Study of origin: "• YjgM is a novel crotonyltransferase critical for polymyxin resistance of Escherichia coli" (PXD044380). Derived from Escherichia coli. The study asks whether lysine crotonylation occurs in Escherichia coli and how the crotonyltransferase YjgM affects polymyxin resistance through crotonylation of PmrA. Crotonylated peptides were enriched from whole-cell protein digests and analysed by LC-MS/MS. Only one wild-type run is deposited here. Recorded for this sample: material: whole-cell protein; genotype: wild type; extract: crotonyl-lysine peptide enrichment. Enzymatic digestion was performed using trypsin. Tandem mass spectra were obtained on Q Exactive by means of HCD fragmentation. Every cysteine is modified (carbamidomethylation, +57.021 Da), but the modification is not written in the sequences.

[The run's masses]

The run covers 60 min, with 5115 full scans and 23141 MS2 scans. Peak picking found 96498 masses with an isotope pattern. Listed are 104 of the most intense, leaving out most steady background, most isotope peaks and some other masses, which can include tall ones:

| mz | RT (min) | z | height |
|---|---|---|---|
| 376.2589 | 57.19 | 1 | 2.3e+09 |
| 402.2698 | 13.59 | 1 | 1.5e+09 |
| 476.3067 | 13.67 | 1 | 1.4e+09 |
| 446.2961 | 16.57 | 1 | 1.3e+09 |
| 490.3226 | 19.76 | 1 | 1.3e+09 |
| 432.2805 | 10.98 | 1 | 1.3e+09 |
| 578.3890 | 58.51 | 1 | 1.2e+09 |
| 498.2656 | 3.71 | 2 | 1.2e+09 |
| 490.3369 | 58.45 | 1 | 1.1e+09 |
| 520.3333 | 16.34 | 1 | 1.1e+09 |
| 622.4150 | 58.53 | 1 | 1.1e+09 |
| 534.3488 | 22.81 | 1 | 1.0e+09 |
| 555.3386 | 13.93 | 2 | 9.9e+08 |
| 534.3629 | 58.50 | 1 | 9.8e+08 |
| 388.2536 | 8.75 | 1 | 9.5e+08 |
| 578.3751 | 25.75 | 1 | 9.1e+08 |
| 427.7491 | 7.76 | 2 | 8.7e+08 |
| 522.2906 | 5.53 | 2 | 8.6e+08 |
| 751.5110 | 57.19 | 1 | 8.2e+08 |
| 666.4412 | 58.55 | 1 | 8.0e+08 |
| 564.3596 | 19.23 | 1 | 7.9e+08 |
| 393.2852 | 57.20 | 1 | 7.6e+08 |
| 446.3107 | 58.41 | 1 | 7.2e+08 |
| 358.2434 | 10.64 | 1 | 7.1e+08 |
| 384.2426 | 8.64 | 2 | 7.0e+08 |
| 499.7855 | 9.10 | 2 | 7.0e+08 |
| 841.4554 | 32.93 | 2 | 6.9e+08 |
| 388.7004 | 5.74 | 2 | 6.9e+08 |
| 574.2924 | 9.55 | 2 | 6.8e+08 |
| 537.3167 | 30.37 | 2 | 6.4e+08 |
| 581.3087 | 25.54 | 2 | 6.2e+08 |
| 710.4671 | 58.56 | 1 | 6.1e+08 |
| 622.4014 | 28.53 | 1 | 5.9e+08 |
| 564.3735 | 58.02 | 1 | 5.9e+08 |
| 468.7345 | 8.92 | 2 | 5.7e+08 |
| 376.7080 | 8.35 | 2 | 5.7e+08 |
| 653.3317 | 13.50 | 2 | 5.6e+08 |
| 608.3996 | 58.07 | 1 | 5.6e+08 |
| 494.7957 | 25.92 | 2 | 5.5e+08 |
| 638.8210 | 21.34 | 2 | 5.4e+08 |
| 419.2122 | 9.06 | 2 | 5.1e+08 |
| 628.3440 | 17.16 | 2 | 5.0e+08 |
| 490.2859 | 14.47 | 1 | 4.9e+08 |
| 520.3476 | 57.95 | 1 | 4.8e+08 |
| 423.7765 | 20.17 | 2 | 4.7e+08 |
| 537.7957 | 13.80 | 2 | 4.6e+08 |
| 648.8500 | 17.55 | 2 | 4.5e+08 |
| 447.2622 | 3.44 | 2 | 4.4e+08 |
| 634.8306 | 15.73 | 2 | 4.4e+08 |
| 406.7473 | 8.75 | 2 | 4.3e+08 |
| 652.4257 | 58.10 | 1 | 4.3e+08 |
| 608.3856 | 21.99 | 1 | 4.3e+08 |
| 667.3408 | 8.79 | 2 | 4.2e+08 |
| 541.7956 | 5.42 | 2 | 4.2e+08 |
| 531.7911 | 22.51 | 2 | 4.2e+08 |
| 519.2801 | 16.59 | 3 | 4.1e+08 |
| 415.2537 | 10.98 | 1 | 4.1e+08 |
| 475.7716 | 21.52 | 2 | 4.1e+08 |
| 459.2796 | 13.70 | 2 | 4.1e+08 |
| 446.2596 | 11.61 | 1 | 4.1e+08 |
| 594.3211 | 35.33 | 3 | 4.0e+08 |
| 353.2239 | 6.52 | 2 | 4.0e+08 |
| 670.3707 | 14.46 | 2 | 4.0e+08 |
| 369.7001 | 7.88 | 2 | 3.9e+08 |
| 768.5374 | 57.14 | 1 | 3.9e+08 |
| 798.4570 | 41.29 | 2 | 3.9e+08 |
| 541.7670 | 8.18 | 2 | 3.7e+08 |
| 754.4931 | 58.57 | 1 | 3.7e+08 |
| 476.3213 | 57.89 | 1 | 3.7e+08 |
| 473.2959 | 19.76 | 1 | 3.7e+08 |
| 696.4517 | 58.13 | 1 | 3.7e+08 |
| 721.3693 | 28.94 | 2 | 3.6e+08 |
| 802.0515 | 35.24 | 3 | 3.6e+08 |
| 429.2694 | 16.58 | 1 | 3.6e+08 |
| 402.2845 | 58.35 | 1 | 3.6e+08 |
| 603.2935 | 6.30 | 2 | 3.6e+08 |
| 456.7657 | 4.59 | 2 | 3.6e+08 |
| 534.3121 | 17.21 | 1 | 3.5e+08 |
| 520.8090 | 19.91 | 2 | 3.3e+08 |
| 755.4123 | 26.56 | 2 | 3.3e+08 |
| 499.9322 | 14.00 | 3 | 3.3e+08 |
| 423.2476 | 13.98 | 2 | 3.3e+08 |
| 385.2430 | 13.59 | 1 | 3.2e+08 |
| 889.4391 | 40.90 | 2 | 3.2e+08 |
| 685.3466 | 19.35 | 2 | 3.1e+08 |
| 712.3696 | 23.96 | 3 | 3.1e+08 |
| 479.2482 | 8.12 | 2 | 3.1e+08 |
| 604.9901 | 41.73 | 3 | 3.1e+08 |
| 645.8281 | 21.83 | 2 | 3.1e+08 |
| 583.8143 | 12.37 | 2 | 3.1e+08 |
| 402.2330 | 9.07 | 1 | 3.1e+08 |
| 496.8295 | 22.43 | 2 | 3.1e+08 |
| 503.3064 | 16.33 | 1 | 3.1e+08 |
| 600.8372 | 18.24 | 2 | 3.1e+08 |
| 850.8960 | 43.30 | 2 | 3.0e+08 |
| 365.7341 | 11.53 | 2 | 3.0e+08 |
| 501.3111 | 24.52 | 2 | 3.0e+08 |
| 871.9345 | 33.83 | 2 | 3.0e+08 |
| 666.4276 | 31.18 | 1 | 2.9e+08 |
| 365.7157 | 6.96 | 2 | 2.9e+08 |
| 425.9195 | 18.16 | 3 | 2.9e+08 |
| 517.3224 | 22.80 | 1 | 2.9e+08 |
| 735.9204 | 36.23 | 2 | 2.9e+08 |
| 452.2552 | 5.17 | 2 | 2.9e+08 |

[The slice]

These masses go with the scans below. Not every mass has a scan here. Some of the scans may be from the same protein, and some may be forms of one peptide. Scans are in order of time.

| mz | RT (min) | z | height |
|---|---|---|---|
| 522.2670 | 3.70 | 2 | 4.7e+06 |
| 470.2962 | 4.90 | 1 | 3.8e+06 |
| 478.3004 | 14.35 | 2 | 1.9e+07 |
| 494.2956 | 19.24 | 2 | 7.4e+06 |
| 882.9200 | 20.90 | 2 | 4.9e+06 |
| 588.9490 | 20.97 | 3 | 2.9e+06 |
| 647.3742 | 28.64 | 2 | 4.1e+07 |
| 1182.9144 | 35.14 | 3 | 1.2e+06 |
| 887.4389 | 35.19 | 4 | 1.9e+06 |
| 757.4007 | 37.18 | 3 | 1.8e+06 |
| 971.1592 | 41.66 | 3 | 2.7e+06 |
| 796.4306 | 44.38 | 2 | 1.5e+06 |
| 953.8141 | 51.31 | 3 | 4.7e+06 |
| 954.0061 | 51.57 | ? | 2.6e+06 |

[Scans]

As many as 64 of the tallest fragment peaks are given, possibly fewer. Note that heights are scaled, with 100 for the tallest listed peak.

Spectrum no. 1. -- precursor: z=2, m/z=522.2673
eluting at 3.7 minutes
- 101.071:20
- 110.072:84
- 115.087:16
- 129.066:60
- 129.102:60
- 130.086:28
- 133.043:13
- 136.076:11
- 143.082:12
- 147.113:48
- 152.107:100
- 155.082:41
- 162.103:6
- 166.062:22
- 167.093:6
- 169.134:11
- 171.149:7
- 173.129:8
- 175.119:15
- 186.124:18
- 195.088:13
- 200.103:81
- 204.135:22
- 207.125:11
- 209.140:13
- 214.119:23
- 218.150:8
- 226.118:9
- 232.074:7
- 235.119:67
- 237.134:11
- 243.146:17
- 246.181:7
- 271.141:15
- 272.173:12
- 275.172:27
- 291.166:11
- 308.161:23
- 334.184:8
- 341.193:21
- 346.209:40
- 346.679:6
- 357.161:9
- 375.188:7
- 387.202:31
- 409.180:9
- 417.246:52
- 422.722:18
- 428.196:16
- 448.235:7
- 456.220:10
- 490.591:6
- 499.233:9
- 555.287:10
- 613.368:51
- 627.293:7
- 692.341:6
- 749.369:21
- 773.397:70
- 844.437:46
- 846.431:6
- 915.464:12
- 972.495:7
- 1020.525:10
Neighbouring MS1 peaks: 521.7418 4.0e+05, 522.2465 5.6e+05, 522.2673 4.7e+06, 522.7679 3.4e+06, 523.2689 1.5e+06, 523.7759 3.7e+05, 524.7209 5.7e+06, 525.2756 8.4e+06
Identified fragments: y1 +K = 147.11; y2 +A = 218.15; y3 +G = 275.17; y4 +A = 346.21; y5 +A = 417.25; y6 +K(+68.03) = 613.37; y7 +C = 773.40; y7++ = 387.20; y8 +A = 844.44; y8++ = 422.72; y10 +GA = 972.50; b2 +AG = 129.07; b3 +A = 200.10; b4 +A = 271.14; b6 +CK(+68.03) = 627.29; y1-H2O = 129.10; y1-NH3 = 130.09; a2 = 101.07; a4 = 243.15; internal AA-CO = 115.09; internal AA = 143.08; internal AC = 232.07; internal CK(+68.03) = 357.16; internal ACK(+68.03) = 428.20; internal AACK(+68.03) = 499.23; imm C(cam) = 133.04
Best candidate: AGAACK(+68.03)AAGAK (99%)
From: Malonyl CoA-acyl carrier protein transacylase (fabD, P0AAI9)

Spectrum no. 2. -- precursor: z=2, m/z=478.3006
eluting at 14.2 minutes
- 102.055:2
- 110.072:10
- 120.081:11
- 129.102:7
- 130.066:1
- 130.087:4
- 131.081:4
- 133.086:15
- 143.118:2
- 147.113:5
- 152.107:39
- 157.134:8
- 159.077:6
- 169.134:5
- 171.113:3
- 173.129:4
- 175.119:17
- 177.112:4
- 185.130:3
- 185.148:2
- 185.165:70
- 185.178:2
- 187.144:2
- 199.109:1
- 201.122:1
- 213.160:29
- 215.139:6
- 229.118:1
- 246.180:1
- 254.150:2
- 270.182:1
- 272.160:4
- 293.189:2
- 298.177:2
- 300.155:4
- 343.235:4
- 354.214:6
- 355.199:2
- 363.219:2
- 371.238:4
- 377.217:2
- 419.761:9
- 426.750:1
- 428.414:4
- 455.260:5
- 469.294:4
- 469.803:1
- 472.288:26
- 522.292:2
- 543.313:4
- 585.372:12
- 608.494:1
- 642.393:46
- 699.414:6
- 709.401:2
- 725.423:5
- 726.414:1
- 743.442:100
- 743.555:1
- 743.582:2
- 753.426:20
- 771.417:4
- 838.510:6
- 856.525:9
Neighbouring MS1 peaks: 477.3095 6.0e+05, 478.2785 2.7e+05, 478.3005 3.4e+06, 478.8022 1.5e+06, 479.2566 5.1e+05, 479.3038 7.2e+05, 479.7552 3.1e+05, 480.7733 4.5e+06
Identified fragments: y1 +R = 175.12; y2 +K(+68.03) = 371.24; y3 +T = 472.29; y4++ +L = 293.19; y5 +G = 642.39; y6 +T = 743.44; y7 +L = 856.53; b2 +VL = 213.16; y2-NH3 = 354.21; y3-NH3 = 455.26; y6-NH3 = 726.41; y6-H2O++ = 363.22; y7-H2O = 838.51; y7-H2O++ = 419.76; a2 = 185.17; prec-H2O++ = 469.29; internal TG-CO = 131.08; internal GL-CO = 143.12; internal TG = 159.08; internal GL = 171.11; internal LT-CO = 187.14; internal LT = 215.14; internal LTG-H2O = 254.15; internal TK(+68.03)-CO = 270.18; internal LTG = 272.16; internal TK(+68.03) = 298.18
Best candidate: VLTGLTK(+68.03)R (99%)
From: Malonyl CoA-acyl carrier protein transacylase (fabD, P0AAI9)

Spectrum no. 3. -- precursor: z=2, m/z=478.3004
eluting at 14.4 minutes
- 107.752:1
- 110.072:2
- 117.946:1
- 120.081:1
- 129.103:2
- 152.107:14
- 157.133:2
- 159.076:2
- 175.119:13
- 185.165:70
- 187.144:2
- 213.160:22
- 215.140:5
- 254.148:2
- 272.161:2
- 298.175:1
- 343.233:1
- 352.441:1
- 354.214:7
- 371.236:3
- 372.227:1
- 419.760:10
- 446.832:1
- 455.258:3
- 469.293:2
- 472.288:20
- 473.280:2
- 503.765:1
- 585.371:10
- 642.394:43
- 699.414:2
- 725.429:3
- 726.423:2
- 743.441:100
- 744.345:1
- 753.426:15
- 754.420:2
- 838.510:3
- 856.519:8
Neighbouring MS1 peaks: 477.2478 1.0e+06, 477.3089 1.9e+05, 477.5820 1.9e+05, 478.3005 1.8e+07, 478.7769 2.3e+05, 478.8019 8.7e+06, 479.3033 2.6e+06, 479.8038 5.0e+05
Same precursor as scan 2 and at about the same time. Shared peaks include that scan's b2, y1, y3, y5, y6 and y7.
Identified fragments: y1 +R = 175.12; y3 +TK(+68.03) = 472.29; y5 +GL = 642.39; y6 +T = 743.44; y6++ = 372.23; y7 +L = 856.52; b2 +VL = 213.16; y2-NH3 = 354.21; y3-NH3 = 455.26; y6-H2O = 725.43; y7-H2O = 838.51; y7-H2O++ = 419.76; a2 = 185.17; prec-H2O++ = 469.29; internal TG = 159.08; internal LT-CO = 187.14; internal LT = 215.14; internal LTG-H2O = 254.15; internal LTG = 272.16; internal TK(+68.03) = 298.18
Best candidate: VLTGLTK(+68.03)R (99%)
From: Malonyl CoA-acyl carrier protein transacylase (fabD, P0AAI9)

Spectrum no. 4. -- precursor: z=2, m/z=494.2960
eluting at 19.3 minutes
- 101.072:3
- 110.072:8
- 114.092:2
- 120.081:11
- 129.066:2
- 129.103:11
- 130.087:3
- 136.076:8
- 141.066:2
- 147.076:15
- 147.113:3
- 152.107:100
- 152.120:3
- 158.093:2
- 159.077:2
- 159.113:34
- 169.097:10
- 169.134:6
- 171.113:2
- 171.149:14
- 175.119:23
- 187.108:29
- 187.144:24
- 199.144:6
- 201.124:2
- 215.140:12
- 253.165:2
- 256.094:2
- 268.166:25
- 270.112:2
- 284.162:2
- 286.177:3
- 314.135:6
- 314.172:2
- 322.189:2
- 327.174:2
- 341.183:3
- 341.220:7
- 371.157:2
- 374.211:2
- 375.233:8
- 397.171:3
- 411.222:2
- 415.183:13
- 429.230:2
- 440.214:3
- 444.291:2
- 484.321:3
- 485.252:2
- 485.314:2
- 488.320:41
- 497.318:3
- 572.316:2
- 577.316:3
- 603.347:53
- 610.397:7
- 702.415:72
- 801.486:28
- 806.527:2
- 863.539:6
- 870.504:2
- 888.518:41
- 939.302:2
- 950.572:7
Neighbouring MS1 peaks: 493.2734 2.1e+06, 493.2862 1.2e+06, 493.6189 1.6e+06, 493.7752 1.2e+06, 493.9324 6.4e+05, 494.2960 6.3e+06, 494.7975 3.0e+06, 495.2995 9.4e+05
Identified fragments: no ion series assigned
Best candidate: not identified

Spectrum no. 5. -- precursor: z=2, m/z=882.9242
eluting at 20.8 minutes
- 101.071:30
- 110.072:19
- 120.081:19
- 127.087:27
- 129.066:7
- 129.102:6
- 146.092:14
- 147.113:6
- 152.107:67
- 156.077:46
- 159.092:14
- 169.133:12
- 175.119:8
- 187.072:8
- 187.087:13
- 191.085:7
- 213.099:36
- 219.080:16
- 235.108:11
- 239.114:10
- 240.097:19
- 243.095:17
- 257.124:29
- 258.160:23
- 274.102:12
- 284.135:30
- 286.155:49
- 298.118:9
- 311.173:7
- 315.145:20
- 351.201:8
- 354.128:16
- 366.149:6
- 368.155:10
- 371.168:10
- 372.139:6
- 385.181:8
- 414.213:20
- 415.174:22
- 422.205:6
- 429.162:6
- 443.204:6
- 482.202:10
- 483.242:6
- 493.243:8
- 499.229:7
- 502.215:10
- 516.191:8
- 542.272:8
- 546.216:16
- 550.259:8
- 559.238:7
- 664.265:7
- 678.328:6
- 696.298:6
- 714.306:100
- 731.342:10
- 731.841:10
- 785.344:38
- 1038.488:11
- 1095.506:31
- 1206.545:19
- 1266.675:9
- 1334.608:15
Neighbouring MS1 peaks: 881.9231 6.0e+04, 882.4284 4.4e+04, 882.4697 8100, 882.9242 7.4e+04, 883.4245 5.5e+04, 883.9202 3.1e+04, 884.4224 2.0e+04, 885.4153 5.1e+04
Identified fragments: y1 +H = 156.08; y2 +G = 213.10; y3 +A = 284.14; y4 +M = 415.17; y5 +M = 546.22; y7 +PA = 714.31; y8 +A = 785.34; y10 +GK(+68.03) = 1038.49; y11 +G = 1095.51; b2 +VW = 286.16; b3 +Q = 414.21; b4 +Q = 542.27; y12-NH3 = 1206.55; y13-NH3 = 1334.61; a2 = 258.16; internal AG = 129.07; internal QQ = 257.12; internal GGK(+68.03) = 311.17; internal WQ = 315.15; internal QQGG = 371.17; internal QQQ = 385.18; internal WQQ = 443.20; internal PAMMA = 502.22; internal PAMMAG = 559.24; imm Q = 101.07; imm H = 110.07; imm W = 159.09
Best candidate: VWQQQGGK(+68.03)APAMMAGH (90%)
From: Malonyl CoA-acyl carrier protein transacylase (fabD, P0AAI9)

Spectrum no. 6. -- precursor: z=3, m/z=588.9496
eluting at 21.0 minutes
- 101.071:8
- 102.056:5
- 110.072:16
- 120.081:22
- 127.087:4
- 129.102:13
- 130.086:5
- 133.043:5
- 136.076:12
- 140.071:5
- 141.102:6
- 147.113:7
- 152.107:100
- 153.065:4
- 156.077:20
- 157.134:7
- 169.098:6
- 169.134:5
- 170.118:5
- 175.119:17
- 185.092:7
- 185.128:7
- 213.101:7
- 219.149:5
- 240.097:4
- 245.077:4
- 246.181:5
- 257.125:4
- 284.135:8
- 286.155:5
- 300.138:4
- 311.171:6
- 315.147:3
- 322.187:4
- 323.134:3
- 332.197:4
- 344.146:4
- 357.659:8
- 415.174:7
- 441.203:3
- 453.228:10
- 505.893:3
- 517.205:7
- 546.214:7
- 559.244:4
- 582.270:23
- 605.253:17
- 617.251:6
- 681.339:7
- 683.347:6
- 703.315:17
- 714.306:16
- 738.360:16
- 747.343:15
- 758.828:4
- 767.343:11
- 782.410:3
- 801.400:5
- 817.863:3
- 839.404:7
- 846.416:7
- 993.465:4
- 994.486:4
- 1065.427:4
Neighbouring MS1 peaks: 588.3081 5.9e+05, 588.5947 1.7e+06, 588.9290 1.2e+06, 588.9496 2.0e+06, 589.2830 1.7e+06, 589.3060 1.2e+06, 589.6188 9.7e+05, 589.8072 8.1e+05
The same neutral mass as scan 5, at another charge and at about the same time. The peaks in common include that scan's b2, y1, y2, y3, y4, y5 and y7.
Identified fragments: y1 +H = 156.08; y2 +G = 213.10; y3 +A = 284.14; y4 +M = 415.17; y5 +M = 546.21; y6 +A = 617.25; y7 +P = 714.31; y7++ = 357.66; b2 +VW = 286.16; b7-NH3 = 767.34; imm Q = 101.07; imm H = 110.07
Best candidate: VWQQQGGK(+68.03)APAMMAGH (90%)
From: Malonyl CoA-acyl carrier protein transacylase (fabD, P0AAI9)

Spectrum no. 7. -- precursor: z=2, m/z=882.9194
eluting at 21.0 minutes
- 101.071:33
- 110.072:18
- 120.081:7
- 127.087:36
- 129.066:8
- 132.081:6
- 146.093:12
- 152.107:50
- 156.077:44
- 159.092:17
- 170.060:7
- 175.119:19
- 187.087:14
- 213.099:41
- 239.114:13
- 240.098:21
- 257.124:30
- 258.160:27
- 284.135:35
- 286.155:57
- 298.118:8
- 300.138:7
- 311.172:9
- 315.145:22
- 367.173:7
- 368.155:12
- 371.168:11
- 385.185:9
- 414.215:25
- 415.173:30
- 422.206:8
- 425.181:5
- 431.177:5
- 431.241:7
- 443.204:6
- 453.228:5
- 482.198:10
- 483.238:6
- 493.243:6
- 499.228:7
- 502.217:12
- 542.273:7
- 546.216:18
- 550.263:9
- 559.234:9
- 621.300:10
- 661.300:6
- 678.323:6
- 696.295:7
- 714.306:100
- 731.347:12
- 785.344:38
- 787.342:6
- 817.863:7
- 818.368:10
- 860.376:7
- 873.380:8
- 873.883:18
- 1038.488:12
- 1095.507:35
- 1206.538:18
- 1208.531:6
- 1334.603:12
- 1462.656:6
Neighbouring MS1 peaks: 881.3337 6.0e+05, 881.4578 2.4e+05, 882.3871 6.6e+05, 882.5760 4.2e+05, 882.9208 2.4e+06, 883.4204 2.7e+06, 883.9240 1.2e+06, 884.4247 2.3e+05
Same neutral mass as scan 6, in a different charge state and at about the same time. Shared peaks include that scan's b2, y1, y2, y3, y4, y5 and y7.
Identified fragments: y1 +H = 156.08; y2 +G = 213.10; y3 +A = 284.14; y4 +M = 415.17; y5 +M = 546.22; y7 +PA = 714.31; y8 +A = 785.34; y10 +GK(+68.03) = 1038.49; y11 +G = 1095.51; b2 +VW = 286.16; b3 +Q = 414.22; b4 +Q = 542.27; y12-NH3 = 1206.54; y13-NH3 = 1334.60; y14-NH3 = 1462.66; a2 = 258.16; internal AG = 129.07; internal QQ = 257.12; internal PAM = 300.14; internal GGK(+68.03) = 311.17; internal WQ = 315.15; internal QQGG = 371.17; internal QQQ = 385.19; internal PAMM = 431.18; internal WQQ = 443.20; internal PAMMA = 502.22; internal PAMMAG = 559.23; imm Q = 101.07; imm H = 110.07; imm W = 159.09
Best candidate: VWQQQGGK(+68.03)APAMMAGH (90%)
From: Malonyl CoA-acyl carrier protein transacylase (fabD, P0AAI9)

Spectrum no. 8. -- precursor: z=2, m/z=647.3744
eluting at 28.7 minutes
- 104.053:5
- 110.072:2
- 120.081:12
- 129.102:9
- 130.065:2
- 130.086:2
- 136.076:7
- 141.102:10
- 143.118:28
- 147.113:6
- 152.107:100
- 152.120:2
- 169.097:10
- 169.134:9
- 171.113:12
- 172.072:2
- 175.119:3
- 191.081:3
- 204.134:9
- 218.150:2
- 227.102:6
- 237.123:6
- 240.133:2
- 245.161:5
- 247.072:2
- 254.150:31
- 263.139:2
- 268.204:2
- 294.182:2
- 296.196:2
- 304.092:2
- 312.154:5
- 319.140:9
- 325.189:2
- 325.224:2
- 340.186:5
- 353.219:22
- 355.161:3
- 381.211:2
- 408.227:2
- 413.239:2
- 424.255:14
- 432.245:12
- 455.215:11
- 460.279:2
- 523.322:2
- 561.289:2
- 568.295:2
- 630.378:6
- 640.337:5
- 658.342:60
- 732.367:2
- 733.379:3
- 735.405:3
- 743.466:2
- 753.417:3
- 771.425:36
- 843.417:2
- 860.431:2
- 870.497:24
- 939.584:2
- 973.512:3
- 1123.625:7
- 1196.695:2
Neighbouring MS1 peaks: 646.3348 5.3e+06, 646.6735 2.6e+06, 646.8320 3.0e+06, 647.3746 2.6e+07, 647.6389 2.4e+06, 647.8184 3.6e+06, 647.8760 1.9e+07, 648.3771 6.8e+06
Identified fragments: y1 +K = 147.11; y2 +A = 218.15; y4 +EL = 460.28; y6 +AV = 630.38; y7 +L = 743.47; y8 +K(+68.03) = 939.58; y11 +AAD = 1196.70; b2 +PA = 169.10; b3 +A = 240.13; b4 +D = 355.16; b7 +K(+68.03)LA = 735.41; y1-H2O = 129.10; y1-NH3 = 130.09; a2 = 141.10
Best candidate: PAADK(+68.03)LAVELAK (40%); or something else (60%)
From: Malonyl CoA-acyl carrier protein transacylase (fabD, P0AAI9), if the peptide is right

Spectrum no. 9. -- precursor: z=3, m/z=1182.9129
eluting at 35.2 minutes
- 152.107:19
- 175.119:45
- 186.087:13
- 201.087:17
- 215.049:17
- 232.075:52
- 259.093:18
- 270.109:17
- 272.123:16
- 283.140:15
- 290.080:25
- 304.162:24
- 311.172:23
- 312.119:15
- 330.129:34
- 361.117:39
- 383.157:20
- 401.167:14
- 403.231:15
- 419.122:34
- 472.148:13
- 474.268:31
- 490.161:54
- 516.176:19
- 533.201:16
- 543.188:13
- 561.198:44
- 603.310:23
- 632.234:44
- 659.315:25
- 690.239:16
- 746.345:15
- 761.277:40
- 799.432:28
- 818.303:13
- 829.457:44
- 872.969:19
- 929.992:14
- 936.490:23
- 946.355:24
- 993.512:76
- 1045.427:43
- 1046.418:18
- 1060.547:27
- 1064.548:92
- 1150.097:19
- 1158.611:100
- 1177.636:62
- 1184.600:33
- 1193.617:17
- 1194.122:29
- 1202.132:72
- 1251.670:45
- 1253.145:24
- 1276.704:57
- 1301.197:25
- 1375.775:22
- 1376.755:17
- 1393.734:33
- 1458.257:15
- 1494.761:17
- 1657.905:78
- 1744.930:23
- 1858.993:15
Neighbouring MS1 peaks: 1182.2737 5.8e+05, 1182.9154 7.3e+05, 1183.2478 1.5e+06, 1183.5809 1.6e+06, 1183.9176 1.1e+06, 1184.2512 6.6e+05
Identified fragments: y1 +R = 175.12; y2 +E = 304.16; y3 +V = 403.23; y4 +A = 474.27; y5 +E = 603.31; y6 +K(+68.03) = 799.43; y7 +H = 936.49; y8 +G = 993.51; y9 +A = 1064.55; y10 +I = 1177.64; y11 +V = 1276.70; y12 +V = 1375.78; y15 +PGQ = 1657.91; y15++ = 829.46; y16 +S = 1744.93; y16++ = 872.97; y17 +N = 1858.99; y17++ = 929.99; y19++ +NF = 1060.55; y21++ +PV = 1158.61; y22++ +S = 1202.13; y23++ +V = 1251.67; y24++ +V = 1301.20; y26++ +GQ = 1393.73; y27++ +E = 1458.26; b2 +AC = 232.08; b3 +E = 361.12; b4 +E = 490.16; b5 +A = 561.20; b6 +A = 632.23; b7 +E = 761.28; b8 +G = 818.30; b9 +Q = 946.36; b10 +V = 1045.43; y21-NH3++ = 1150.10; y22-NH3++ = 1193.62; b4-H2O = 472.15; b5-H2O = 543.19; a5 = 533.20; internal GQ = 186.09; internal EA = 201.09; internal EE = 259.09; internal EAA = 272.12; internal PGQ = 283.14; internal CE = 290.08; internal PVN = 311.17; internal EEA-H2O = 312.12; internal EEA = 330.13; internal EEAA = 401.17; internal CEE = 419.12; internal PVNFNS = 659.32; y22-NH3++ iso1 = 1194.12
Best candidate: ACEEAAEGQVVSPVNFNSPGQVVIAGHK(+68.03)EAVER (99%)
From: Malonyl CoA-acyl carrier protein transacylase (fabD, P0AAI9)

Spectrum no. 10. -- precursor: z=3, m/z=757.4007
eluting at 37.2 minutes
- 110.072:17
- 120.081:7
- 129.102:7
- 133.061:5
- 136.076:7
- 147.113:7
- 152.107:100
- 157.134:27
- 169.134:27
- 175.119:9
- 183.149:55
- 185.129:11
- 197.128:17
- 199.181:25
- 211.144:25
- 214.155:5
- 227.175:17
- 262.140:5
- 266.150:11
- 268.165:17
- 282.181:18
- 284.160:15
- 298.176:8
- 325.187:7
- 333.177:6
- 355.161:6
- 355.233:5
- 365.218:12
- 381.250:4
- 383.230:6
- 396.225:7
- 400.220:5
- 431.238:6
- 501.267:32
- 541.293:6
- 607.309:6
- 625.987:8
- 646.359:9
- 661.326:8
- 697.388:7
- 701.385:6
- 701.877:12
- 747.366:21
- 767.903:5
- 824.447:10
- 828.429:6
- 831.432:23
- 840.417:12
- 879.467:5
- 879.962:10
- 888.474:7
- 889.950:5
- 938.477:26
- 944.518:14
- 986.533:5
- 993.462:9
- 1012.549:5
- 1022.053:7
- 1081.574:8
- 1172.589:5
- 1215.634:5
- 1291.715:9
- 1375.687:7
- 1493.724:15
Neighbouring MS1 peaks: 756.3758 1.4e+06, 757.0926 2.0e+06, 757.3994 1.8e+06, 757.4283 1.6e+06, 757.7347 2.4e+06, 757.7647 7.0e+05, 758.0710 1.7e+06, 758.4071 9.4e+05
Identified fragments: y1 +K = 147.11; y2 +D = 262.14; y3 +A = 333.18; y5 +PA = 501.27; y6 +K(+68.03) = 697.39; y7 +M = 828.43; y9 +AL = 1012.55; y10 +C = 1172.59; y13 +PSH = 1493.72; y13++ = 747.37; y15++ +SV = 840.42; y16++ +V = 889.95; y17++ +P = 938.48; b2 +AL = 185.13; b3 +P = 282.18; y1-H2O = 129.10; a2 = 157.13; internal PVS-H2O = 266.15; internal PVS = 284.16; internal PAAD = 355.16; internal K(+68.03)PA = 365.22; internal PVSV = 383.23; imm H = 110.07
Best candidate: ALPLPVSVPSHCALMK(+68.03)PAADK (90%)
From: Malonyl CoA-acyl carrier protein transacylase (fabD, P0AAI9)

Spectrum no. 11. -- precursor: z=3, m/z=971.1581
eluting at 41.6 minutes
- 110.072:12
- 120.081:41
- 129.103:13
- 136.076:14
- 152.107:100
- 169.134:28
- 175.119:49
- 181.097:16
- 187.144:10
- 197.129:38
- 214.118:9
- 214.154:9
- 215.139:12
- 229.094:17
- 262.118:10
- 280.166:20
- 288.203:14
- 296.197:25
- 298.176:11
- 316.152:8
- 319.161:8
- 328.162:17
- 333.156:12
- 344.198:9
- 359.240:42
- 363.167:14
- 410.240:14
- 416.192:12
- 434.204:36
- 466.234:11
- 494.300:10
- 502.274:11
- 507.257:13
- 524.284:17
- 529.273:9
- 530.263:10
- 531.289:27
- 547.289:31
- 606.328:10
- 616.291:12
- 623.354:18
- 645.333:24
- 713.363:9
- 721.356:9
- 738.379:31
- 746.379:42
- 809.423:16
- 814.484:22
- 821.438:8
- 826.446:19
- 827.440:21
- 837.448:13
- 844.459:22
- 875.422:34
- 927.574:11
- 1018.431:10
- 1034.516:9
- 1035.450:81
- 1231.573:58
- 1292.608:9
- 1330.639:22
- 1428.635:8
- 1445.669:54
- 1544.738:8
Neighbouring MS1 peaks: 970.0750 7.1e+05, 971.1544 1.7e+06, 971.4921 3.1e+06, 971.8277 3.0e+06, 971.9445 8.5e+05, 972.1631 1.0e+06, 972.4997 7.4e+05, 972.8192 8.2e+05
Identified fragments: y1 +R = 175.12; y2 +I = 288.20; y3 +A = 359.24; y5 +GD = 531.29; y6 +N = 645.33; y7 +T = 746.38; y8 +E = 875.42; y9 +C = 1035.45; y10 +K(+68.03) = 1231.57; y10++ = 616.29; y11 +V = 1330.64; y12 +D = 1445.67; y13 +V = 1544.74; y18++ = 1034.52; b2 +IT = 215.14; b5 +FNA = 547.29; b8 +PTV = 844.46; y9-NH3 = 1018.43; y12-NH3 = 1428.64; b2-H2O = 197.13; b3-H2O = 344.20; b5-H2O = 529.27; b5-NH3 = 530.26; b8-H2O = 826.45; a2 = 187.14; internal VN = 214.12; internal NN = 229.09; internal FN = 262.12; internal PTV-H2O = 280.17; internal VK(+68.03) = 296.20; internal PTV = 298.18; internal VNN = 328.16; internal FNA = 333.16; internal TFN = 363.17; internal PVVN = 410.24; internal TFNA = 434.20; internal PTVPV = 494.30; internal PVVNN = 524.28; internal PVVNNV = 623.35; imm F = 120.08
Best candidate: ITFNAPTVPVVNNVDVK(+68.03)CETNGDAIR (99%)
From: Malonyl CoA-acyl carrier protein transacylase (fabD, P0AAI9)

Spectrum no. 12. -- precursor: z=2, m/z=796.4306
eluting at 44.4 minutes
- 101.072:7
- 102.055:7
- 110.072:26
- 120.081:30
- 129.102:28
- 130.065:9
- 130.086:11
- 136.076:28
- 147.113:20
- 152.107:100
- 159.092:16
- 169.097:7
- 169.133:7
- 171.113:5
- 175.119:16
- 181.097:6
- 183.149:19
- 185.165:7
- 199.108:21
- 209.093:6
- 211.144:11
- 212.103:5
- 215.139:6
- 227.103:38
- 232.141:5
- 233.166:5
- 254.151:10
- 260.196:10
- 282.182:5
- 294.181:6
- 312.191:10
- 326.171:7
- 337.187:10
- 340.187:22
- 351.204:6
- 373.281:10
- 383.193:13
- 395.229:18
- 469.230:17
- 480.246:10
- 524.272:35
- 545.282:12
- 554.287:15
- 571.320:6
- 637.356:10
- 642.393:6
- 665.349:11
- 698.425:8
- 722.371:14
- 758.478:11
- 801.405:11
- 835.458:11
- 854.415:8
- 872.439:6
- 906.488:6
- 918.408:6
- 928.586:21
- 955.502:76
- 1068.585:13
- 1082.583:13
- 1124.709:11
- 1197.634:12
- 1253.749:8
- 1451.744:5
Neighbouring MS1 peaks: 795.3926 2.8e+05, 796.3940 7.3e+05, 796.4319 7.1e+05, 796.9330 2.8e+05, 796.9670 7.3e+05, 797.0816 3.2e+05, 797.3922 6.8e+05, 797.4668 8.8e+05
Identified fragments: no ion series assigned
Best candidate: no reliable match

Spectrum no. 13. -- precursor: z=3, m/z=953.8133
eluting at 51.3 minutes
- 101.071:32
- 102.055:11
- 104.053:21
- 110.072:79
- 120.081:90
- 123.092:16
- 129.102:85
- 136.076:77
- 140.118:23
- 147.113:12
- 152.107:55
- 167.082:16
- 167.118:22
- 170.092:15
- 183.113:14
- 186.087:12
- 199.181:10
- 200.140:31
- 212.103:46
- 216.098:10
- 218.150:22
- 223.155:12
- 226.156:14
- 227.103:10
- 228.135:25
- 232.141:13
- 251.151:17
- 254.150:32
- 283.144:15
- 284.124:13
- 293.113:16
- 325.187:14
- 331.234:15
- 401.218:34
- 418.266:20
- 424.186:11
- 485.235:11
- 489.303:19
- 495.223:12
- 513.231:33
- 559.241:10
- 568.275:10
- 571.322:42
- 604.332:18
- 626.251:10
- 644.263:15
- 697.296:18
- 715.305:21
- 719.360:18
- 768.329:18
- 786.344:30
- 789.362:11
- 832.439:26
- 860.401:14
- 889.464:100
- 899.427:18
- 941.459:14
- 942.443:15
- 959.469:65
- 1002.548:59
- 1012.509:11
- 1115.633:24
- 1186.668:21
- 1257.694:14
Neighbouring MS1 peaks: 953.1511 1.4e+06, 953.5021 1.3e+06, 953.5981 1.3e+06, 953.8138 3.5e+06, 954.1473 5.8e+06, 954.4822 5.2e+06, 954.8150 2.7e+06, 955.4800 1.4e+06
Identified fragments: y1 +K = 147.11; y2 +A = 218.15; y3 +I = 331.23; y4 +S = 418.27; y5 +A = 489.30; y6 +D = 604.33; y7 +D = 719.36; y8 +L = 832.44; y9 +G = 889.46; y10 +I = 1002.55; y11 +I = 1115.63; y12 +A = 1186.67; b2 +GK(+68.03) = 254.15; b3 +F = 401.22; b6 +MQE = 789.36; b7 +A = 860.40; b8 +V = 959.47; y1-H2O = 129.10; y2-H2O = 200.14; b8-H2O = 941.46; b8-NH3 = 942.44; a2 = 226.16; internal GTG = 216.10; internal PE = 227.10; internal PEG = 284.12; internal PEGTGA = 513.23; imm Q = 101.07; imm E = 102.06; imm M = 104.05; imm F = 120.08
Best candidate: GK(+68.03)FMQEAVPEGTGAMAAIIGLDDASIAK (99%)
From: Malonyl CoA-acyl carrier protein transacylase (fabD, P0AAI9)

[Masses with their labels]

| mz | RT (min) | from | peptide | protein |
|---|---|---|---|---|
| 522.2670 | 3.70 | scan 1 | AGAACK(+68.03)AAGAK | fabD |
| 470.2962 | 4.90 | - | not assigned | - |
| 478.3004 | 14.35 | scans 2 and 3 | VLTGLTK(+68.03)R | fabD |
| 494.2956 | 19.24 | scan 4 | not assigned | - |
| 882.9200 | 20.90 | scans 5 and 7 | VWQQQGGK(+68.03)APAMMAGH | fabD |
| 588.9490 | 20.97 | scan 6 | VWQQQGGK(+68.03)APAMMAGH | fabD |
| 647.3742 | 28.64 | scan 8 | PAADK(+68.03)LAVELAK (only a guess) | fabD, if the peptide is right |
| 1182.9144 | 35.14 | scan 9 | ACEEAAEGQVVSPVNFNSPGQVVIAGHK(+68.03)EAVER | fabD |
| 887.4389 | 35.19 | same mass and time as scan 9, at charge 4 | ACEEAAEGQVVSPVNFNSPGQVVIAGHK(+68.03)EAVER | fabD |
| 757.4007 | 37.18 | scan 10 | ALPLPVSVPSHCALMK(+68.03)PAADK | fabD |
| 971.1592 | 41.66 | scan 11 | ITFNAPTVPVVNNVDVK(+68.03)CETNGDAIR | fabD |
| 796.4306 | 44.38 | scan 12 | not assigned | - |
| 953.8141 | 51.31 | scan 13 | GK(+68.03)FMQEAVPEGTGAMAAIIGLDDASIAK | fabD |
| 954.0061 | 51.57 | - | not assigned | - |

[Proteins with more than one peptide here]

- Scans 1, 2, 3, 5, 6, 7, 9, 10, 11 and 13: 7 peptides of Malonyl CoA-acyl carrier protein transacylase (fabD, P0AAI9). These scans cover residues 76-91, 118-189, 191-211, 219-244 and 280-287 of its 309 residues. Scan 8 may belong here too.